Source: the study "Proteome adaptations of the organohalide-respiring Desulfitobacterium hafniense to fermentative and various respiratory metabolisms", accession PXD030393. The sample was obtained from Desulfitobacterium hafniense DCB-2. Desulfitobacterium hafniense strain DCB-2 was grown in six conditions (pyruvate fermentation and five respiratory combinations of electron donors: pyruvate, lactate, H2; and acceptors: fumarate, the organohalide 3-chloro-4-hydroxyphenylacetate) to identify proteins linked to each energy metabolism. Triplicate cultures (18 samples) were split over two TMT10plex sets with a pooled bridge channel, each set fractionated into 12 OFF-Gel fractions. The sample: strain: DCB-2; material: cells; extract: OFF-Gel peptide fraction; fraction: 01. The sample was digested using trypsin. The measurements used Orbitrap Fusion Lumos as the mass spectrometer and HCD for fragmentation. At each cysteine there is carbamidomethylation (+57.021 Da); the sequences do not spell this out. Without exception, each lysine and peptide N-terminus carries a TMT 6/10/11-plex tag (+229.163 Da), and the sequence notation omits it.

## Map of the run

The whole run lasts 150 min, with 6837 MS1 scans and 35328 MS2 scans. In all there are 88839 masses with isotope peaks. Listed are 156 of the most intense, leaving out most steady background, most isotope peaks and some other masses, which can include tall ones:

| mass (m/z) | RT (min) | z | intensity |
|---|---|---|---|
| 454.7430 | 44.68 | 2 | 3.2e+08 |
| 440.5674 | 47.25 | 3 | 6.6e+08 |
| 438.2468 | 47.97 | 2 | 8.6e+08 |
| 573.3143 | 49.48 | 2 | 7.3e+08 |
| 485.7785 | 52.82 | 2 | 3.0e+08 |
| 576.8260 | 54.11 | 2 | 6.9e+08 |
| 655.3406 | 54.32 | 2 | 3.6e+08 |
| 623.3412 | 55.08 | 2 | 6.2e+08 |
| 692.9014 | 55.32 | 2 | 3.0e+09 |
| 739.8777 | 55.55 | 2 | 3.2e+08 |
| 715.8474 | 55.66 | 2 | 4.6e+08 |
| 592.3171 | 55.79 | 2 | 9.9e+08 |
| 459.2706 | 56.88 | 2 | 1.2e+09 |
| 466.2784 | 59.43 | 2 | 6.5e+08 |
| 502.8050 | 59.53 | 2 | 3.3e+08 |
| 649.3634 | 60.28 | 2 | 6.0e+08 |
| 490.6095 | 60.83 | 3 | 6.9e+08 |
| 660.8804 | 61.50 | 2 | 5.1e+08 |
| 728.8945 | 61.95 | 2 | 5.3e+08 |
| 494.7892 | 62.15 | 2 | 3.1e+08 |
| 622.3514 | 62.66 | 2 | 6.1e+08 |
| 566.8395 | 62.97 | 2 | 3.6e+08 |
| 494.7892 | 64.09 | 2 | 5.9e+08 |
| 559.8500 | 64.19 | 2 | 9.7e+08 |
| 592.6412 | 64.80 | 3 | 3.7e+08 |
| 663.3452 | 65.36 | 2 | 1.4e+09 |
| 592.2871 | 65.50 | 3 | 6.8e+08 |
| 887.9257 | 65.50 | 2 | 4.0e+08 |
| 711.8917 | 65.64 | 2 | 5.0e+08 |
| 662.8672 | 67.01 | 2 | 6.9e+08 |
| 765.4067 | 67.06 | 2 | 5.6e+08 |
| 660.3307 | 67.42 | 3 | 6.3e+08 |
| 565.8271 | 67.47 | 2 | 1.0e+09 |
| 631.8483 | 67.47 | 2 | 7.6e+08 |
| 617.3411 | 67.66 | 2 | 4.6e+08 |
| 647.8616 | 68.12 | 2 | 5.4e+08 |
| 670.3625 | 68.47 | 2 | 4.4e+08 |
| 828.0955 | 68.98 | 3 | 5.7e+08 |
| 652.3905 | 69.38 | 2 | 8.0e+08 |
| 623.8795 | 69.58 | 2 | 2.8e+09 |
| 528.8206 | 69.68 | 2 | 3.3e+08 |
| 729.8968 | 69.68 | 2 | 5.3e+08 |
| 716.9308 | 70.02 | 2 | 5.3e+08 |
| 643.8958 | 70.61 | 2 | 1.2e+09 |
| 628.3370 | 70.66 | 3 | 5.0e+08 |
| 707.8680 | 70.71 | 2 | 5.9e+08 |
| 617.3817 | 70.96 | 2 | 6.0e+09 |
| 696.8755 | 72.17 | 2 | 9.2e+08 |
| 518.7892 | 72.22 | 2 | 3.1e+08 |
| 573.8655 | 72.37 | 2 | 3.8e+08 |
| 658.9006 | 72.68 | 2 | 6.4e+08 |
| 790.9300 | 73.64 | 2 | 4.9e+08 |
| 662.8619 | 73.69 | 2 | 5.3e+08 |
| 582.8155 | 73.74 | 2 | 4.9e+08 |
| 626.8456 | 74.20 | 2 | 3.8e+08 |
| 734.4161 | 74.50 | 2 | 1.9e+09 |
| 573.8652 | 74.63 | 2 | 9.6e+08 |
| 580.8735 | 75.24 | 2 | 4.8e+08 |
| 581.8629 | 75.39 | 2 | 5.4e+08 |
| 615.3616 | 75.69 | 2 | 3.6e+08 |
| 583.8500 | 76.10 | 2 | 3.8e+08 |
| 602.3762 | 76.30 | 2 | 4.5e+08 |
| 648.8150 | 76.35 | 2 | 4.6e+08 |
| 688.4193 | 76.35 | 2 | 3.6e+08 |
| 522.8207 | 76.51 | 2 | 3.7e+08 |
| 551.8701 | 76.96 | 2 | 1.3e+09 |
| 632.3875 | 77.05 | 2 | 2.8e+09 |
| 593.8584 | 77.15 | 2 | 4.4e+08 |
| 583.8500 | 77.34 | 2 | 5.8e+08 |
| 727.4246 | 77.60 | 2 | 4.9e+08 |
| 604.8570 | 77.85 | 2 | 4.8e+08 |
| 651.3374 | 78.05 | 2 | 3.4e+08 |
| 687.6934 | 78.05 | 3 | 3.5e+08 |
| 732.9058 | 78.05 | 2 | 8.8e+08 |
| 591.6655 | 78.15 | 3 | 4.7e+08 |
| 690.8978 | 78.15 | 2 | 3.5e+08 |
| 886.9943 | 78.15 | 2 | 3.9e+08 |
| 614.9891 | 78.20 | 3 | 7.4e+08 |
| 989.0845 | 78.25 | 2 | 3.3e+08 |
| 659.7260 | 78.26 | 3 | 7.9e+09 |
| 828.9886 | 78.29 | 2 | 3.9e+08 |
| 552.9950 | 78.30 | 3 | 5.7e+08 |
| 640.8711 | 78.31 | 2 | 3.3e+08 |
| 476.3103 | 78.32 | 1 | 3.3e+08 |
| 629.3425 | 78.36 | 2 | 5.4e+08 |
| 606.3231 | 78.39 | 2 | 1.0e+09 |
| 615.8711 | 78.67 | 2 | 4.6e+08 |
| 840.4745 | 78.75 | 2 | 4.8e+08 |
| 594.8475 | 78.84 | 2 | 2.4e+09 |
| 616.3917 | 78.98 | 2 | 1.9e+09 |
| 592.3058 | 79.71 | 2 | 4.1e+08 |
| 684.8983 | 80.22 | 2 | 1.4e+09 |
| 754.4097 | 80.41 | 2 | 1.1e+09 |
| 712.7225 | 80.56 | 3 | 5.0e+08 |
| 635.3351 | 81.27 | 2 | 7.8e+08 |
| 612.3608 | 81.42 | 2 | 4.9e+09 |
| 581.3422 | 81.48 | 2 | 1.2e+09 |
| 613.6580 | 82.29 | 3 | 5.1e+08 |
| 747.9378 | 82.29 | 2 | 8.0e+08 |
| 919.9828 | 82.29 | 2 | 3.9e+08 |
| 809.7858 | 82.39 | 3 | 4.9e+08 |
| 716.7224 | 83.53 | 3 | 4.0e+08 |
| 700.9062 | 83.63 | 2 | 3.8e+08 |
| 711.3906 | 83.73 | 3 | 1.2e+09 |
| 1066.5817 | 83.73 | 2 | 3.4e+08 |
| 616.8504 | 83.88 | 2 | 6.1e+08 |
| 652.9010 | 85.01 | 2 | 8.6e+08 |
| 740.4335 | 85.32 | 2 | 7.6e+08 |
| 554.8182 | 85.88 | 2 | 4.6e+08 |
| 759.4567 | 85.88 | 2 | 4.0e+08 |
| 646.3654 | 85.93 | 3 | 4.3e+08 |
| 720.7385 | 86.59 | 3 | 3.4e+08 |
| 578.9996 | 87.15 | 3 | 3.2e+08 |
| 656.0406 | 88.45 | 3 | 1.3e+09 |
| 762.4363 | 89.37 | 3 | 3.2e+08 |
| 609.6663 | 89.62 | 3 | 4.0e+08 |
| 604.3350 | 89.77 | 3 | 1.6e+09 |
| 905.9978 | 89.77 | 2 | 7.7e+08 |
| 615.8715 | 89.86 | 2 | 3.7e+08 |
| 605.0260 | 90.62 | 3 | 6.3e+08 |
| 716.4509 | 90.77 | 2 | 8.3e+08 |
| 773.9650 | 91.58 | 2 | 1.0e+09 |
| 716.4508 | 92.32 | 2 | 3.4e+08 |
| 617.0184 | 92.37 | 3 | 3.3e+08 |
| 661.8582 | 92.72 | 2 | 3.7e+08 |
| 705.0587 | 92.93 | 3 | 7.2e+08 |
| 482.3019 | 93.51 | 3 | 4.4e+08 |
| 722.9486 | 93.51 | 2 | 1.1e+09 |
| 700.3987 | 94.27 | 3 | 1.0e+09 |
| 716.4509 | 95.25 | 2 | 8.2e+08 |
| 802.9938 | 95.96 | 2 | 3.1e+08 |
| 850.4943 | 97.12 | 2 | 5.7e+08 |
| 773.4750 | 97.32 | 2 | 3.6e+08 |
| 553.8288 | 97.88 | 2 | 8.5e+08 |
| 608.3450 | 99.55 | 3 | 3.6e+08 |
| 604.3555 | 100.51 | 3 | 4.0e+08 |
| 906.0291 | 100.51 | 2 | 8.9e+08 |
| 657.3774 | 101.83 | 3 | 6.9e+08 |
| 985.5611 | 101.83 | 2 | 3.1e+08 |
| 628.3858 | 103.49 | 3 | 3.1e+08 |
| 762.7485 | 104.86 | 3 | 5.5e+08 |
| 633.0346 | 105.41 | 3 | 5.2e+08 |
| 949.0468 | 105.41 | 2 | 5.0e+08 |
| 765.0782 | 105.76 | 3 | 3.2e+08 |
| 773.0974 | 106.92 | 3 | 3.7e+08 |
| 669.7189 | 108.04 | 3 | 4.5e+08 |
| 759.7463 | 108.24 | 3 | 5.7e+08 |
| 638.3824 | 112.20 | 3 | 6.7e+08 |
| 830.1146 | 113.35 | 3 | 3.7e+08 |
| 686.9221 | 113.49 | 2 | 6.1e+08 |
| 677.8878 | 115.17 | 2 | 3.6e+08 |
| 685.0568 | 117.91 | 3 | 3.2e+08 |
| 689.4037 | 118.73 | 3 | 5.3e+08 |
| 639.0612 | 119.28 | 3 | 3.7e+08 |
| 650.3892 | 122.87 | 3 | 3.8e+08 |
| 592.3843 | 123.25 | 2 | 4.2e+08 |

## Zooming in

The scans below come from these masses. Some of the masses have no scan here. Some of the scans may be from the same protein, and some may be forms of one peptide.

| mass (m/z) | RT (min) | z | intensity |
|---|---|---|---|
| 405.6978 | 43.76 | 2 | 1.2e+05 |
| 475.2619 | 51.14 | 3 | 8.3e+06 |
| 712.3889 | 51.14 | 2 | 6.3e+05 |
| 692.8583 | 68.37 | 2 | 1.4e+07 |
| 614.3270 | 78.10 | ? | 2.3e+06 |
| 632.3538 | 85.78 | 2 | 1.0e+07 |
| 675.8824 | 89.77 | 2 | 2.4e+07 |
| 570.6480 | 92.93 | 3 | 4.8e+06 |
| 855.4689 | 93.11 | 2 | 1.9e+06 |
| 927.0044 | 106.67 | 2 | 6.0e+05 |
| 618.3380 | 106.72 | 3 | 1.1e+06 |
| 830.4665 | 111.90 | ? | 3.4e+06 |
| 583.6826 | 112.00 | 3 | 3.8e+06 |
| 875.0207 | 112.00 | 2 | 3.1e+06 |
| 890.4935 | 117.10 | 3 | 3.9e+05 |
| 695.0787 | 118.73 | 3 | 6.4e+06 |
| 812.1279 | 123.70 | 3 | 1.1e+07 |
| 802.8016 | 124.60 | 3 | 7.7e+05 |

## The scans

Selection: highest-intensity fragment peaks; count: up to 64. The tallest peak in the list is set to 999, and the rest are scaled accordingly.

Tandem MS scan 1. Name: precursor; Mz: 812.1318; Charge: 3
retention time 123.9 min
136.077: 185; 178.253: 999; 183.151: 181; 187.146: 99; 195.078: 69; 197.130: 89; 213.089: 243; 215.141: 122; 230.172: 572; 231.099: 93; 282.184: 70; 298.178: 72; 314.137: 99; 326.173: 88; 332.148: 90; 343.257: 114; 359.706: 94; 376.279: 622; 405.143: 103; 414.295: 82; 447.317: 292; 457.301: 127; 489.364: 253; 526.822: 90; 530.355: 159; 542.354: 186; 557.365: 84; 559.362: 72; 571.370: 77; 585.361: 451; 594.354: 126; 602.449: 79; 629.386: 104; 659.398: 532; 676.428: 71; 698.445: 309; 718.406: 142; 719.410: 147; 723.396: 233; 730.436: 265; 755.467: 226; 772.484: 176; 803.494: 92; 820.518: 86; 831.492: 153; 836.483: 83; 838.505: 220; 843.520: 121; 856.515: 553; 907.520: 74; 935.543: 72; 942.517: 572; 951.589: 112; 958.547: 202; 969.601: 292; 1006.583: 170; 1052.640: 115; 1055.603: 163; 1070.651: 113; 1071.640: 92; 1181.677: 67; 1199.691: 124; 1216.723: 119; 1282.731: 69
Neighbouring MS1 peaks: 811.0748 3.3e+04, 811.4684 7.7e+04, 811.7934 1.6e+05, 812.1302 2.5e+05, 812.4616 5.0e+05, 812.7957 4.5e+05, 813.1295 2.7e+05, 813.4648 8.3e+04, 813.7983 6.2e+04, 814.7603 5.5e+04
Proposed peptide: IAQSTPDIYPIADW[+31.9898]ILK, probability 90%
Protein: Diguanylate cyclase and metal dependent phosphohydrolase (Dhaf_4565, B8FWR8)
Peak labels: 376.279 [y1] | 489.364 [y2] | 602.449 [y3] | 820.518 [y4] | 935.543 [y5] | 1006.583 [y6] | 1216.723 [y8] | 343.257 [b1] | 414.295 [b2] | 542.354 [b3] | 629.386 [b4] | 730.436 [b5] | 942.517 [b7] | 1055.603 [b8] | 803.494 [y4-NH3] | 1199.691 [y8-NH3] | 282.184 [internal-PIA] | 314.137 [internal-TPD] | 326.173 [internal-PDI] | 405.143 [internal-ADW[+31.9898]] | 136.077 [imm Y] | 230.172 [intact tag]

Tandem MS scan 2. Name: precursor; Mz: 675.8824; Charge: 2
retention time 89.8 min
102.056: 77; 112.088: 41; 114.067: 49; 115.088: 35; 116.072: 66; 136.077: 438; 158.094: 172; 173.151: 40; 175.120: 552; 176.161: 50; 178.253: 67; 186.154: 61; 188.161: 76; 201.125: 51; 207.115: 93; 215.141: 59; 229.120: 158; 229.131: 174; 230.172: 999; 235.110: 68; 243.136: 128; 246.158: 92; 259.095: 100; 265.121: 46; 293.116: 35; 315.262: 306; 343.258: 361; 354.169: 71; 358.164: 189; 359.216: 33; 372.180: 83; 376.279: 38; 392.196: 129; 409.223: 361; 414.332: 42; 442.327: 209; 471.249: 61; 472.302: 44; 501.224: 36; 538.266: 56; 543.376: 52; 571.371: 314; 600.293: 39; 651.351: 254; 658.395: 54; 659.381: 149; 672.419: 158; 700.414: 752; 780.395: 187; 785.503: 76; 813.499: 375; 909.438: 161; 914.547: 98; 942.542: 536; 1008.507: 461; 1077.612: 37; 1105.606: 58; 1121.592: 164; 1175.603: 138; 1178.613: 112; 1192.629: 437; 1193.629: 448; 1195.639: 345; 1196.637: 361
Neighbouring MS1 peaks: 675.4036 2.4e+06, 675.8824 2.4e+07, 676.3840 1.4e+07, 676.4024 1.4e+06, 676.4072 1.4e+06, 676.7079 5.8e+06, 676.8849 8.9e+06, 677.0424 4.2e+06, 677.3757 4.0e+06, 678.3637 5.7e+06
Proposed peptide: IVEELEYAR, probability 99%
Protein: Putative pyruvate, phosphate dikinase regulatory protein (Dhaf_4252, B8FUI8) (or a close relative)
Peak labels: 175.120 [y1] | 246.158 [y2] | 409.223 [y3] | 538.266 [y4] | 651.351 [y5] | 780.395 [y6] | 909.438 [y7] | 1008.507 [y8] | 343.258 [b1] | 442.327 [b2] | 571.371 [b3] | 700.414 [b4] | 813.499 [b5] | 942.542 [b6] | 1105.606 [b7] | 158.094 [y1-NH3] | 229.131 [y2-NH3] | 392.196 [y3-NH3] | 315.262 [a1] | 414.332 [a2] | 543.376 [a3] | 672.419 [a4] | 785.503 [a5] | 914.547 [a6] | 1077.612 [a7] | 201.125 [internal-VE-CO] | 207.115 [internal-YA-CO] | 215.141 [internal-EL-CO] | 229.120 [internal-VE] | 235.110 [internal-YA] | 243.136 [internal-EL] | 259.095 [internal-EE] | 265.121 [internal-EY-CO] | 293.116 [internal-EY] | 354.169 [internal-EEL-H2O] | 358.164 [internal-VEE] | 372.180 [internal-EEL] | 471.249 [internal-VEEL] | 501.224 [internal-EELE] | 102.056 [imm E] | 112.088 [imm R-NH3] | 136.077 [imm Y] | 230.172 [intact tag]

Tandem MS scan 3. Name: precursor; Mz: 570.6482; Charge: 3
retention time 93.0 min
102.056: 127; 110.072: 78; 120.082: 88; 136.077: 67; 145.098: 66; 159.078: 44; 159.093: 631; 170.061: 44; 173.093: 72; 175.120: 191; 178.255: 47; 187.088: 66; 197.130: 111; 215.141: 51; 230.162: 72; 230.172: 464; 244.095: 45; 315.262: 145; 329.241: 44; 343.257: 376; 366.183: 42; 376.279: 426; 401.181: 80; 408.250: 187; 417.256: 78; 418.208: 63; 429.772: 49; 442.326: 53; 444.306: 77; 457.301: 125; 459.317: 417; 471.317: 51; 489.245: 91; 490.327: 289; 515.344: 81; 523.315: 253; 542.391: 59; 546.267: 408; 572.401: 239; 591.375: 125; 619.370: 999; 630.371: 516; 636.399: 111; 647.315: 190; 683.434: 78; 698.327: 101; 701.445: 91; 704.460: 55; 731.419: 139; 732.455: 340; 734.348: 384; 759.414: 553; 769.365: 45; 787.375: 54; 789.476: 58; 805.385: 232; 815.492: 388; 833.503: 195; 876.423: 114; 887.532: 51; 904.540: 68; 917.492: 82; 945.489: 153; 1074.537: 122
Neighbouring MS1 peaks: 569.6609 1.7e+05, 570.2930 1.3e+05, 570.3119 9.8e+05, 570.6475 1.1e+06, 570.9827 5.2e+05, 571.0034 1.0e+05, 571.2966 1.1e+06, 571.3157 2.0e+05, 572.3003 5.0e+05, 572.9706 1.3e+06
Proposed peptide: LTADEWEIM[+15.9949]K, probability 99%
Protein: Diguanylate cyclase and metal dependent phosphohydrolase (Dhaf_4565, B8FWR8)
Peak labels: 376.279 [y1] | 523.315 [y2] | 636.399 [y3] | 343.257 [b1] | 444.306 [b2] | 515.344 [b3] | 630.371 [b4] | 759.414 [b5] | 945.489 [b6] | 1074.537 [b7] | 459.317 [y2-CH4SO] | 572.401 [y3-CH4SO] | 619.370 [y3-NH3] | 701.445 [y4-CH4SO] | 887.532 [y5-CH4SO] | 315.262 [a1] | 731.419 [a5] | 102.056 [imm E] | 159.093 [imm W] | 230.172 [intact tag]
Another precursor seems to contribute: IFELTAASTGANER/3 at m/z 570.31, with 175.120 [y1] | 418.208 [y3] | 489.245 [y4] | 490.327 [b2] | 546.267 [y5] | 647.315 [y6] | 732.455 [b4] | 734.348 [y7] | 805.385 [y8] | 833.503 [b5] | 876.423 [y9] | 904.540 [b6]

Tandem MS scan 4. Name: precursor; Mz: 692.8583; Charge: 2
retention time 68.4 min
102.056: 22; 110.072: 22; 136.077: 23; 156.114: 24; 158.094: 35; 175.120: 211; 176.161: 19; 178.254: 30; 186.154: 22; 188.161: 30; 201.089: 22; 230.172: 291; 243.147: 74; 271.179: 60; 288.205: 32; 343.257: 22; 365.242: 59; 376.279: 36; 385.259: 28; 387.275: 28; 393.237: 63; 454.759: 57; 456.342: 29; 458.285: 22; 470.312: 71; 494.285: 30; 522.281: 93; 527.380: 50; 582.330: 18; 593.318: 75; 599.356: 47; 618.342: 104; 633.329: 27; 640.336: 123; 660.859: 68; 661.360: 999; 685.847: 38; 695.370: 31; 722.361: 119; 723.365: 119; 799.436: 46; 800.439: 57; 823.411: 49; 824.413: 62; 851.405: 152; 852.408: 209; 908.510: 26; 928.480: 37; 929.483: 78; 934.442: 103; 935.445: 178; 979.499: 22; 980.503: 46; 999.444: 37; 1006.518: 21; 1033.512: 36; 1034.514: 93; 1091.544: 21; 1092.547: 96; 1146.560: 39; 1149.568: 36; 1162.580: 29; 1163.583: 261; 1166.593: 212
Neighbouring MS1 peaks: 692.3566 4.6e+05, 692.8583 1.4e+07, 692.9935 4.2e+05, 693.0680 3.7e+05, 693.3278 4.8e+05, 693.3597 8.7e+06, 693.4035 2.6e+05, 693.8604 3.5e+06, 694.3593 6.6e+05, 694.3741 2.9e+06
Proposed peptide: YEAEEM[+15.9949]VIR, probability 99%
Protein: Diguanylate cyclase and metal dependent phosphohydrolase (Dhaf_4565, B8FWR8)
Peak labels: 175.120 [y1] | 288.205 [y2] | 387.275 [y3] | 393.237 [b1] | 522.281 [b2] | 593.318 [b3] | 722.361 [b4] | 851.405 [b5] | 158.094 [y1-NH3] | 271.179 [y2-NH3] | 470.312 [y4-CH4SO] | 599.356 [y5-CH4SO] | 799.436 [y7-CH4SO] | 928.480 [y8-CH4SO] | 934.442 [b6-CH4SO] | 1033.512 [b7-CH4SO] | 365.242 [a1] | 494.285 [a2] | 823.411 [a5] | 660.859 [precursor-CH4SO^2] | 102.056 [imm E] | 136.077 [imm Y] | 230.172 [intact tag]

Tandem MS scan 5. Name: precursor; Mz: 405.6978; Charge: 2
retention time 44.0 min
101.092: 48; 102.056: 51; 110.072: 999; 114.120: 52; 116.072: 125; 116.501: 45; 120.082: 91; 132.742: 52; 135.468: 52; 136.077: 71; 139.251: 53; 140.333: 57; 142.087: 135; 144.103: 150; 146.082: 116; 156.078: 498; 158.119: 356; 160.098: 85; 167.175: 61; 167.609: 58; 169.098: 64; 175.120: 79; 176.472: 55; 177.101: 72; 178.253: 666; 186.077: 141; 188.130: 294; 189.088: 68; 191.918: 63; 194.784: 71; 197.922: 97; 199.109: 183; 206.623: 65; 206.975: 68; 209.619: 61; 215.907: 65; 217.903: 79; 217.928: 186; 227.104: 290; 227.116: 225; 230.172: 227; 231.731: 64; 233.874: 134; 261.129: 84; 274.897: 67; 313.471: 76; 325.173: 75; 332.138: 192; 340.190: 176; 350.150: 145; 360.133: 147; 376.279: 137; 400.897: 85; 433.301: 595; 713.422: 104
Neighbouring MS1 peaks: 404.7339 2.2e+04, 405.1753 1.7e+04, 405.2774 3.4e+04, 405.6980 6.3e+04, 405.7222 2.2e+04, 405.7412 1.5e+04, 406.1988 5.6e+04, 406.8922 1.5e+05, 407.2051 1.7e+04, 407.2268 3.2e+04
Proposed peptide: no reliable match

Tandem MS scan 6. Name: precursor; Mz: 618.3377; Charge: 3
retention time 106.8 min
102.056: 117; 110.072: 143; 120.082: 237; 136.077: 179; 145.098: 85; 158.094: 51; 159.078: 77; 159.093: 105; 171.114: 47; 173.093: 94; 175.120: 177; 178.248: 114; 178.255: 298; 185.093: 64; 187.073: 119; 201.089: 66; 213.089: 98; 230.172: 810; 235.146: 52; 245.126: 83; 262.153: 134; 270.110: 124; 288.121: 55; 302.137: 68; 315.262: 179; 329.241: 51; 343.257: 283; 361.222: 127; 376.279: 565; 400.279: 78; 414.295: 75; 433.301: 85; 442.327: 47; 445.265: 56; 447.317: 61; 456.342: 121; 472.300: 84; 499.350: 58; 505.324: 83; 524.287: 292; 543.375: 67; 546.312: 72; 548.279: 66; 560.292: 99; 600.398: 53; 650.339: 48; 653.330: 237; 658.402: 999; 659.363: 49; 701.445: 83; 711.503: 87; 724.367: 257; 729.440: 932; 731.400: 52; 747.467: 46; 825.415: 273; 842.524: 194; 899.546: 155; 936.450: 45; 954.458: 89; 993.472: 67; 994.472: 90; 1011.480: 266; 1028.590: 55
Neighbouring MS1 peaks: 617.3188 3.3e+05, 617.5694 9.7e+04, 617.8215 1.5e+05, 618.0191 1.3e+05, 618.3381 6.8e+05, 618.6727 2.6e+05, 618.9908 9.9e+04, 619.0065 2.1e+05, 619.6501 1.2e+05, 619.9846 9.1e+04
Proposed peptide: IISDALGETAEYVSR, probability 99%
Protein: Putative pyruvate, phosphate dikinase regulatory protein (Dhaf_4252, B8FUI8) (or a close relative)
Peak labels: 175.120 [y1] | 262.153 [y2] | 361.222 [y3] | 524.287 [y4] | 653.330 [y5] | 724.367 [y6] | 825.415 [y7] | 954.458 [y8] | 1011.480 [y9] | 343.257 [b1] | 456.342 [b2] | 543.375 [b3] | 658.402 [b4] | 729.440 [b5] | 842.524 [b6] | 899.546 [b7] | 1028.590 [b8] | 158.094 [y1-NH3] | 245.126 [y2-NH3] | 936.450 [y8-H2O] | 993.472 [y9-H2O] | 315.262 [a1] | 701.445 [a5] | 145.098 [internal-TA-CO] | 159.078 [internal-DA-CO] | 171.114 [internal-LG] | 173.093 [internal-TA] | 187.073 [internal-DA] | 201.089 [internal-AE] | 270.110 [internal-GET-H2O] | 288.121 [internal-GET] | 302.137 [internal-ETA] | 102.056 [imm E] | 136.077 [imm Y] | 230.172 [intact tag]

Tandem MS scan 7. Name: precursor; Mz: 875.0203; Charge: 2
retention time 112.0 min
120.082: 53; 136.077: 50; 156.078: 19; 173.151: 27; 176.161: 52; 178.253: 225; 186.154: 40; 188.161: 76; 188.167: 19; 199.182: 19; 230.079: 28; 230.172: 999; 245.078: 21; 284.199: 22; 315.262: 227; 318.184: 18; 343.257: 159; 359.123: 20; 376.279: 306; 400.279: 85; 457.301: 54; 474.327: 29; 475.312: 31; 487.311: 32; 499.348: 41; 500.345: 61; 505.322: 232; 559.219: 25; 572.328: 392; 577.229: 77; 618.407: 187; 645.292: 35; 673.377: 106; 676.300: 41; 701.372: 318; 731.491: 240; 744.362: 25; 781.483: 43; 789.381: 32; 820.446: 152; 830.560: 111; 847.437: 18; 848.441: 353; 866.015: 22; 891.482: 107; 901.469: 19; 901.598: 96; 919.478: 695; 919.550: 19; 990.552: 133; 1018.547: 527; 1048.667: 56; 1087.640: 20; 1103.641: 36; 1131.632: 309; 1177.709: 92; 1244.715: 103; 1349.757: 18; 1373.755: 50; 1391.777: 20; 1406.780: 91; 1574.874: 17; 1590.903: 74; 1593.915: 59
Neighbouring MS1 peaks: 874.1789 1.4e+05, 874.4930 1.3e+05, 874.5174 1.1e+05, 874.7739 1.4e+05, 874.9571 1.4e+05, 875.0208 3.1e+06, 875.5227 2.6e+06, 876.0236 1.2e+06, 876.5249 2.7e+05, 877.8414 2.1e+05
Proposed peptide: IGGDEFAVLIEK, probability 99%
Protein: Diguanylate cyclase and metal dependent phosphohydrolase (Dhaf_4565, B8FWR8)
Peak labels: 376.279 [y1] | 505.322 [y2] | 618.407 [y3] | 731.491 [y4] | 830.560 [y5] | 901.598 [y6] | 1048.667 [y7] | 1177.709 [y8] | 1349.757 [y10] | 1406.780 [y11] | 343.257 [b1] | 400.279 [b2] | 457.301 [b3] | 572.328 [b4] | 701.372 [b5] | 848.441 [b6] | 919.478 [b7] | 1018.547 [b8] | 1131.632 [b9] | 1244.715 [b10] | 1373.755 [b11] | 487.311 [y2-H2O] | 901.469 [b7-H2O] | 315.262 [a1] | 673.377 [a5] | 820.446 [a6] | 891.482 [a7] | 990.552 [a8] | 1103.641 [a9] | 866.015 [precursor-H2O^2] | 230.079 [internal-GGD] | 245.078 [internal-DE] | 284.199 [internal-AVL] | 318.184 [internal-FAV] | 359.123 [internal-GGDE] | 120.082 [imm F] | 230.172 [intact tag]

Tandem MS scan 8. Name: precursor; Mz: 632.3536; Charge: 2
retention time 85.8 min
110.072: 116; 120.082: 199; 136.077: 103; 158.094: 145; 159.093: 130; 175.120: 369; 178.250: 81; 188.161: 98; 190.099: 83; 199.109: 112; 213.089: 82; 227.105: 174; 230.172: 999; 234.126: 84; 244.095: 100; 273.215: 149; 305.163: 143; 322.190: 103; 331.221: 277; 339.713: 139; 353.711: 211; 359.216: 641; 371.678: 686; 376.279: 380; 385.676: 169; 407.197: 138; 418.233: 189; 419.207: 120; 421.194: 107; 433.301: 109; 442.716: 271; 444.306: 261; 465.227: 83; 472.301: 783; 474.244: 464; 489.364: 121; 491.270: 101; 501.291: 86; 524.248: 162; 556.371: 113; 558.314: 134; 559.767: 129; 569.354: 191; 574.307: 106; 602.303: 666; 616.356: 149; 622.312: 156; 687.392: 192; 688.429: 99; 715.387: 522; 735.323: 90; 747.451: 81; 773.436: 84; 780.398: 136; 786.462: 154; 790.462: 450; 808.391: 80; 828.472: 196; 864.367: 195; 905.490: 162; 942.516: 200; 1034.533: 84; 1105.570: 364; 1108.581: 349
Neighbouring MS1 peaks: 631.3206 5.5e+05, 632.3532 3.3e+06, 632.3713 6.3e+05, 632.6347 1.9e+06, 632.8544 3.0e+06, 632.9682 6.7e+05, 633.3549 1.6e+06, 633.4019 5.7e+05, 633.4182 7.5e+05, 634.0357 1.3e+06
Proposed peptide: EDQLLNFR, probability 99%
Protein: Diguanylate cyclase and metal dependent phosphohydrolase (Dhaf_4565, B8FWR8)
Peak labels: 175.120 [y1] | 322.190 [y2] | 790.462 [y6] | 905.490 [y7] | 359.216 [b1] | 474.244 [b2] | 602.303 [b3] | 715.387 [b4] | 828.472 [b5] | 942.516 [b6] | 158.094 [y1-NH3] | 305.163 [y2-NH3] | 419.207 [y3-NH3] | 773.436 [y6-NH3] | 331.221 [a1] | 574.307 [a3] | 687.392 [a4] | 120.082 [imm F] | 230.172 [intact tag]

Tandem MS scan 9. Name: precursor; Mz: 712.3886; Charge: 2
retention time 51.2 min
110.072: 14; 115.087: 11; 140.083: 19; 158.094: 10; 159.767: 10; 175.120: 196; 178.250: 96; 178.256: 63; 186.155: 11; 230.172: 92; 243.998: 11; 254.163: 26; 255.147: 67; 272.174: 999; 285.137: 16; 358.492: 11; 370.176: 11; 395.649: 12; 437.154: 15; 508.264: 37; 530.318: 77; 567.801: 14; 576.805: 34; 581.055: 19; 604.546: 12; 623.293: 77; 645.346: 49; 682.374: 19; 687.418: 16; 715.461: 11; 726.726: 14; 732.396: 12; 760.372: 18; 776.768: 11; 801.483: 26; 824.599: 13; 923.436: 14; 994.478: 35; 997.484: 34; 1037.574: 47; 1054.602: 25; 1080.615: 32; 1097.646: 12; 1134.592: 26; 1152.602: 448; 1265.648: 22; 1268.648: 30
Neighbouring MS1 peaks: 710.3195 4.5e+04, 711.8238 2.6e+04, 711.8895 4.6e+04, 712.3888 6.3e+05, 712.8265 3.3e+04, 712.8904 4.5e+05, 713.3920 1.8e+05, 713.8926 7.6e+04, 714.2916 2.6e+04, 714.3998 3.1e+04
Proposed peptide: YDDGKDPR, probability 90%
Protein: Putative pyruvate, phosphate dikinase regulatory protein (Dhaf_4252, B8FUI8) (or a close relative)
Peak labels: 175.120 [y1] | 272.174 [y2] | 801.483 [y5] | 508.264 [b2] | 623.293 [b3] | 1037.574 [b5] | 1152.602 [b6] | 576.805 [b6^2] | 158.094 [y1-NH3] | 254.163 [y2-H2O] | 255.147 [y2-NH3] | 370.176 [y3-NH3] | 1134.592 [b6-H2O] | 567.801 [b6-H2O^2] | 530.318 [internal-DGK] | 645.346 [internal-DDGK] | 230.172 [intact tag]

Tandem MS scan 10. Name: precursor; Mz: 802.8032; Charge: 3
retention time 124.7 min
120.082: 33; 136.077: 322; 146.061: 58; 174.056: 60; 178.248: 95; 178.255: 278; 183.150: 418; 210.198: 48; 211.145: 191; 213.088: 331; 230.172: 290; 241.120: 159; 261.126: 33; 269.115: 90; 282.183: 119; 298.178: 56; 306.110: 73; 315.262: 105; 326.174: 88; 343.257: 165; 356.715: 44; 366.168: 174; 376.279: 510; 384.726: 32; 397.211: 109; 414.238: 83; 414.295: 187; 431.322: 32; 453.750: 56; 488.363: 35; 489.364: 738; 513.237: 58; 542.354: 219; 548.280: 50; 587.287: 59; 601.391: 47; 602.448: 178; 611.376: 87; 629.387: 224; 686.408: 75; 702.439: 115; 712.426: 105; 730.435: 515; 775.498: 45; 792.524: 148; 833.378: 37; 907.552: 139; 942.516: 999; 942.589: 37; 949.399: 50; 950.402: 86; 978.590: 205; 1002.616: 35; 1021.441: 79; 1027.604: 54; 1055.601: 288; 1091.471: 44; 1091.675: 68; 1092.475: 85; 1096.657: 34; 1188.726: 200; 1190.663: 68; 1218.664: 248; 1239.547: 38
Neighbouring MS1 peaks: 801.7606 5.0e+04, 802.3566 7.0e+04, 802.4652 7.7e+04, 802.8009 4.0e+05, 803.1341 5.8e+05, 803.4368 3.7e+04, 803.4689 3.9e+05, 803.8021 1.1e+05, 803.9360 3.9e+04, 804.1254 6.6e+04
Compared with scan 1, this peptide measures about 27.99 Da lighter. The peaks in common include scan 1's b3, b4, b5, b7, b8, y1, y2 and y3. Moved by the same mass: scan 1's y4 to 792.524, y5 to 907.552, y6 to 978.590, y8 to 1188.726.
Proposed peptide: IAQSTPDIYPIADW[+3.9949]ILK, probability 90%
Protein: Diguanylate cyclase and metal dependent phosphohydrolase (Dhaf_4565, B8FWR8)
Peak labels: 376.279 [y1] | 489.364 [y2] | 602.448 [y3] | 792.524 [y4] | 907.552 [y5] | 978.590 [y6] | 1091.675 [y7] | 1188.726 [y8] | 343.257 [b1] | 414.295 [b2] | 542.354 [b3] | 629.387 [b4] | 730.435 [b5] | 942.516 [b7] | 1055.601 [b8] | 1218.664 [b9] | 775.498 [y4-NH3] | 611.376 [b4-H2O] | 712.426 [b5-H2O] | 315.262 [a1] | 601.391 [a4] | 702.439 [a5] | 1027.604 [a8] | 1190.663 [a9] | 183.150 [internal-PI-CO] | 211.145 [internal-PI] | 213.088 [internal-PD] | 261.126 [internal-YP] | 282.183 [internal-PIA] | 306.110 [internal-DW[+3.9949]] | 326.174 [internal-PDI] | 397.211 [internal-PIAD] | 587.287 [internal-PIADW[+3.9949]] | 136.077 [imm Y] | 230.172 [intact tag]

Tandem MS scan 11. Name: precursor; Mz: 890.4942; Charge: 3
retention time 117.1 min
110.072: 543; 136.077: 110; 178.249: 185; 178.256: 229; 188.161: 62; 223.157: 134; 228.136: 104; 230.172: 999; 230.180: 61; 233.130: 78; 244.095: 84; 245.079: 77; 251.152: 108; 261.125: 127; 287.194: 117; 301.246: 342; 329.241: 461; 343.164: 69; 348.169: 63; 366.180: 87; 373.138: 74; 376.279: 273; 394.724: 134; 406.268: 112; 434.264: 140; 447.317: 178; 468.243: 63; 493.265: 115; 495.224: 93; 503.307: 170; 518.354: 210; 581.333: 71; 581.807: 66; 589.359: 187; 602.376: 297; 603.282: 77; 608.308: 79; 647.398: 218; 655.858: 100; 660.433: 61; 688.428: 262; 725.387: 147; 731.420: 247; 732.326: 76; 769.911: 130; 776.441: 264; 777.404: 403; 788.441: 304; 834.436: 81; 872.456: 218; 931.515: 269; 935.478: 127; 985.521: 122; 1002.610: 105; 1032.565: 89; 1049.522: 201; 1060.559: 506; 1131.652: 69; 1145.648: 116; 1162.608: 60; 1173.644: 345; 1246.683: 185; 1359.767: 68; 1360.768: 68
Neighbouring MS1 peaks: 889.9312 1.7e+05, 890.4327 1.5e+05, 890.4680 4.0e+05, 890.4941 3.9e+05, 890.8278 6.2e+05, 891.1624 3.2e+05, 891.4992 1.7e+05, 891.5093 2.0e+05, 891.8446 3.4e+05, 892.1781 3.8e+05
Proposed peptide: VPYVQDEIHIDEILEEAAK, probability 99%
Protein: Putative pyruvate, phosphate dikinase regulatory protein (Dhaf_4252, B8FUI8) (or a close relative)
Peak labels: 376.279 [y1] | 447.317 [y2] | 518.354 [y3] | 647.398 [y4] | 776.441 [y5] | 1002.610 [y7] | 1131.652 [y8] | 1246.683 [y9] | 1359.767 [y10] | 329.241 [b1] | 589.359 [b3] | 688.428 [b4] | 931.515 [b6] | 1060.559 [b7] | 1173.644 [b8] | 655.858 [b9^2] | 769.911 [b11^2] | 834.436 [b12^2] | 1162.608 [y18-NH3^2] | 301.246 [a1] | 660.433 [a4] | 1032.565 [a7] | 1145.648 [a8] | 223.157 [internal-IH-CO] | 228.136 [internal-VQ] | 233.130 [internal-PY-CO] | 244.095 [internal-QD] | 245.079 [internal-DE] | 251.152 [internal-IH] | 261.125 [internal-PY] | 343.164 [internal-VQD] | 366.180 [internal-HID] | 373.138 [internal-QDE] | 495.224 [internal-DEIH] | 603.282 [internal-PYVQD] | 732.326 [internal-PYVQDE] | 110.072 [imm H] | 136.077 [imm Y] | 230.172 [intact tag] | 1360.768 [y10+i]

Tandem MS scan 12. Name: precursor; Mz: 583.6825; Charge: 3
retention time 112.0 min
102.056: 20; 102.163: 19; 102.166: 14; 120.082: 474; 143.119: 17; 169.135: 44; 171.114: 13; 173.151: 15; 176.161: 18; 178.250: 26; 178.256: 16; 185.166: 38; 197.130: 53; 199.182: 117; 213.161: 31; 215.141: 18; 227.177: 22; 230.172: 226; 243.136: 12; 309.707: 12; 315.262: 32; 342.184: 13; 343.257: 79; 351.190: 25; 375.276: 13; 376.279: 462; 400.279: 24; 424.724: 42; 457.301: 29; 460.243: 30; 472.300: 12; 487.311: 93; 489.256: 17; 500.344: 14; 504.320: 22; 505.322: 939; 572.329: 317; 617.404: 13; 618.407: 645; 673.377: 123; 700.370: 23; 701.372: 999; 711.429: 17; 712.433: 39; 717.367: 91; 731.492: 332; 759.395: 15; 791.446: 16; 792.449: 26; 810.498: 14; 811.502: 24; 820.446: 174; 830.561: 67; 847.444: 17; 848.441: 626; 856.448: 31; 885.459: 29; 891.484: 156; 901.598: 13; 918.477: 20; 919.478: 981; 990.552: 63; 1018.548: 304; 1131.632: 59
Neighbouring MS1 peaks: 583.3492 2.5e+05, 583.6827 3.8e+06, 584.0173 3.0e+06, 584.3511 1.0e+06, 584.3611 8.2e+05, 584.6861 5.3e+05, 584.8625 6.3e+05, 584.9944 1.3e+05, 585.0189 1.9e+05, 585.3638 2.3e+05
Same neutral mass as scan 7, at another charge and at about the same time. The peaks in common include scan 7's b8, b9, y1, y2, y3, y4, y5 and y6.
Proposed peptide: IGGDEFAVLIEK, probability 99%
Protein: Diguanylate cyclase and metal dependent phosphohydrolase (Dhaf_4565, B8FWR8)
Peak labels: 376.279 [y1] | 505.322 [y2] | 618.407 [y3] | 309.707 [y3^2] | 731.492 [y4] | 830.561 [y5] | 901.598 [y6] | 343.257 [b1] | 400.279 [b2] | 457.301 [b3] | 572.329 [b4] | 701.372 [b5] | 848.441 [b6] | 919.478 [b7] | 1018.548 [b8] | 1131.632 [b9] | 487.311 [y2-H2O] | 315.262 [a1] | 673.377 [a5] | 820.446 [a6] | 891.484 [a7] | 990.552 [a8] | 143.119 [internal-AV-CO] | 171.114 [internal-AV] | 185.166 [internal-VL-CO] | 199.182 [internal-LI-CO] | 213.161 [internal-VL] | 215.141 [internal-IE-CO] | 227.177 [internal-LI] | 243.136 [internal-IE] | 102.056 [imm E] | 120.082 [imm F] | 230.172 [intact tag]

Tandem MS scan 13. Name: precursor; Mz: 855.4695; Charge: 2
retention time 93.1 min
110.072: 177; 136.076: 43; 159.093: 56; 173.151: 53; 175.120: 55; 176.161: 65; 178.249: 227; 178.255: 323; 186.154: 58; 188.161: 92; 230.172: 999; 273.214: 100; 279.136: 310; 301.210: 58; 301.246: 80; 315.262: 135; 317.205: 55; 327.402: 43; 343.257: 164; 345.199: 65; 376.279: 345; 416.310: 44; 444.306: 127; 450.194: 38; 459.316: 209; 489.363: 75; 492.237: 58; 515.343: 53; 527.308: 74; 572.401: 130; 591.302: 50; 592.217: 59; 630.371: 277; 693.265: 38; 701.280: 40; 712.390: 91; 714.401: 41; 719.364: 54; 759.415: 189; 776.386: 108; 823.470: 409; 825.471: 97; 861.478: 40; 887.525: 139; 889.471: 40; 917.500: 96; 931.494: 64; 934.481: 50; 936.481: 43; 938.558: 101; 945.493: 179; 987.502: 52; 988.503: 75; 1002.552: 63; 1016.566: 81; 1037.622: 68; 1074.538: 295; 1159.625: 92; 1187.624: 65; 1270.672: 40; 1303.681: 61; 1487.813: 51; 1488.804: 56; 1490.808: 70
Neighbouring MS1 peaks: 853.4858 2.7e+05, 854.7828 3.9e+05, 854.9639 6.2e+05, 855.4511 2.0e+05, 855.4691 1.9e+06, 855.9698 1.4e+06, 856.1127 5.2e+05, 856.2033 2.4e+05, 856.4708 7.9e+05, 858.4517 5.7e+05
Same neutral mass as scan 3, at another charge and at about the same time. Shared peaks include scan 3's b1, b2, b3, b4, b5, b6, b7 and y1.
Proposed peptide: LTADEWEIM[+15.9949]K, probability 99%
Protein: Diguanylate cyclase and metal dependent phosphohydrolase (Dhaf_4565, B8FWR8)
Peak labels: 376.279 [y1] | 343.257 [b1] | 444.306 [b2] | 515.343 [b3] | 630.371 [b4] | 759.415 [b5] | 945.493 [b6] | 1074.538 [b7] | 1187.624 [b8] | 459.316 [y2-CH4SO] | 572.401 [y3-CH4SO] | 887.525 [y5-CH4SO] | 1016.566 [y6-CH4SO] | 1303.681 [y9-CH4SO] | 315.262 [a1] | 416.310 [a2] | 917.500 [a6] | 1159.625 [a8] | 823.470 [precursor-CH4SO^2] | 159.093 [imm W] | 230.172 [intact tag]

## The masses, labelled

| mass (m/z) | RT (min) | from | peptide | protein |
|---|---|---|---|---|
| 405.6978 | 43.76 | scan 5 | unknown | - |
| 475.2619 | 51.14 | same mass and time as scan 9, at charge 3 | YDDGKDPR | Dhaf_4252 (or a close relative) |
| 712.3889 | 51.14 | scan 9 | YDDGKDPR | Dhaf_4252 (or a close relative) |
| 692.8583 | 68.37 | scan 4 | YEAEEM[+15.9949]VIR | Diguanylate cyclase and metal dependent phosphohydrolase (B8FWR8) |
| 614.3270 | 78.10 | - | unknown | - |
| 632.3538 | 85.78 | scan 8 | EDQLLNFR | Diguanylate cyclase and metal dependent phosphohydrolase (B8FWR8) |
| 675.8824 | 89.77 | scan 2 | IVEELEYAR | Dhaf_4252 (or a close relative) |
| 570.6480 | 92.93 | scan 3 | LTADEWEIM[+15.9949]K | Diguanylate cyclase and metal dependent phosphohydrolase (B8FWR8) |
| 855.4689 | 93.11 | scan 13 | LTADEWEIM[+15.9949]K | Diguanylate cyclase and metal dependent phosphohydrolase (B8FWR8) |
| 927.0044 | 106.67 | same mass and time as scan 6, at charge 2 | IISDALGETAEYVSR | Dhaf_4252 (or a close relative) |
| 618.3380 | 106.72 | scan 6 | IISDALGETAEYVSR | Dhaf_4252 (or a close relative) |
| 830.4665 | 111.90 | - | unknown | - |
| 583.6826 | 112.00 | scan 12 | IGGDEFAVLIEK | Diguanylate cyclase and metal dependent phosphohydrolase (B8FWR8) |
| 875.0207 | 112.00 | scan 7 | IGGDEFAVLIEK | Diguanylate cyclase and metal dependent phosphohydrolase (B8FWR8) |
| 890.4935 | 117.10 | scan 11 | VPYVQDEIHIDEILEEAAK | Dhaf_4252 (or a close relative) |
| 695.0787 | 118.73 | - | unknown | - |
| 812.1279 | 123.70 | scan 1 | IAQSTPDIYPIADW[+31.9898]ILK | Diguanylate cyclase and metal dependent phosphohydrolase (B8FWR8) |
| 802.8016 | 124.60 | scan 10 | IAQSTPDIYPIADW[+3.9949]ILK | Diguanylate cyclase and metal dependent phosphohydrolase (B8FWR8) |

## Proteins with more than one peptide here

- Scans 1, 3, 4, 7, 8, 10, 12 and 13: 5 peptides of Diguanylate cyclase and metal dependent phosphohydrolase (Dhaf_4565, B8FWR8). These scans cover residues 121-128, 199-207, 575-586, 725-734 and 743-759 of its 833 residues.
- Scans 2, 6, 9 and 11: 4 peptides of Putative pyruvate, phosphate dikinase regulatory protein (Dhaf_4252, B8FUI8). These scans cover residues 10-24, 40-58, 133-140 and 229-237 of its 273 residues. Each could also come from a close relative.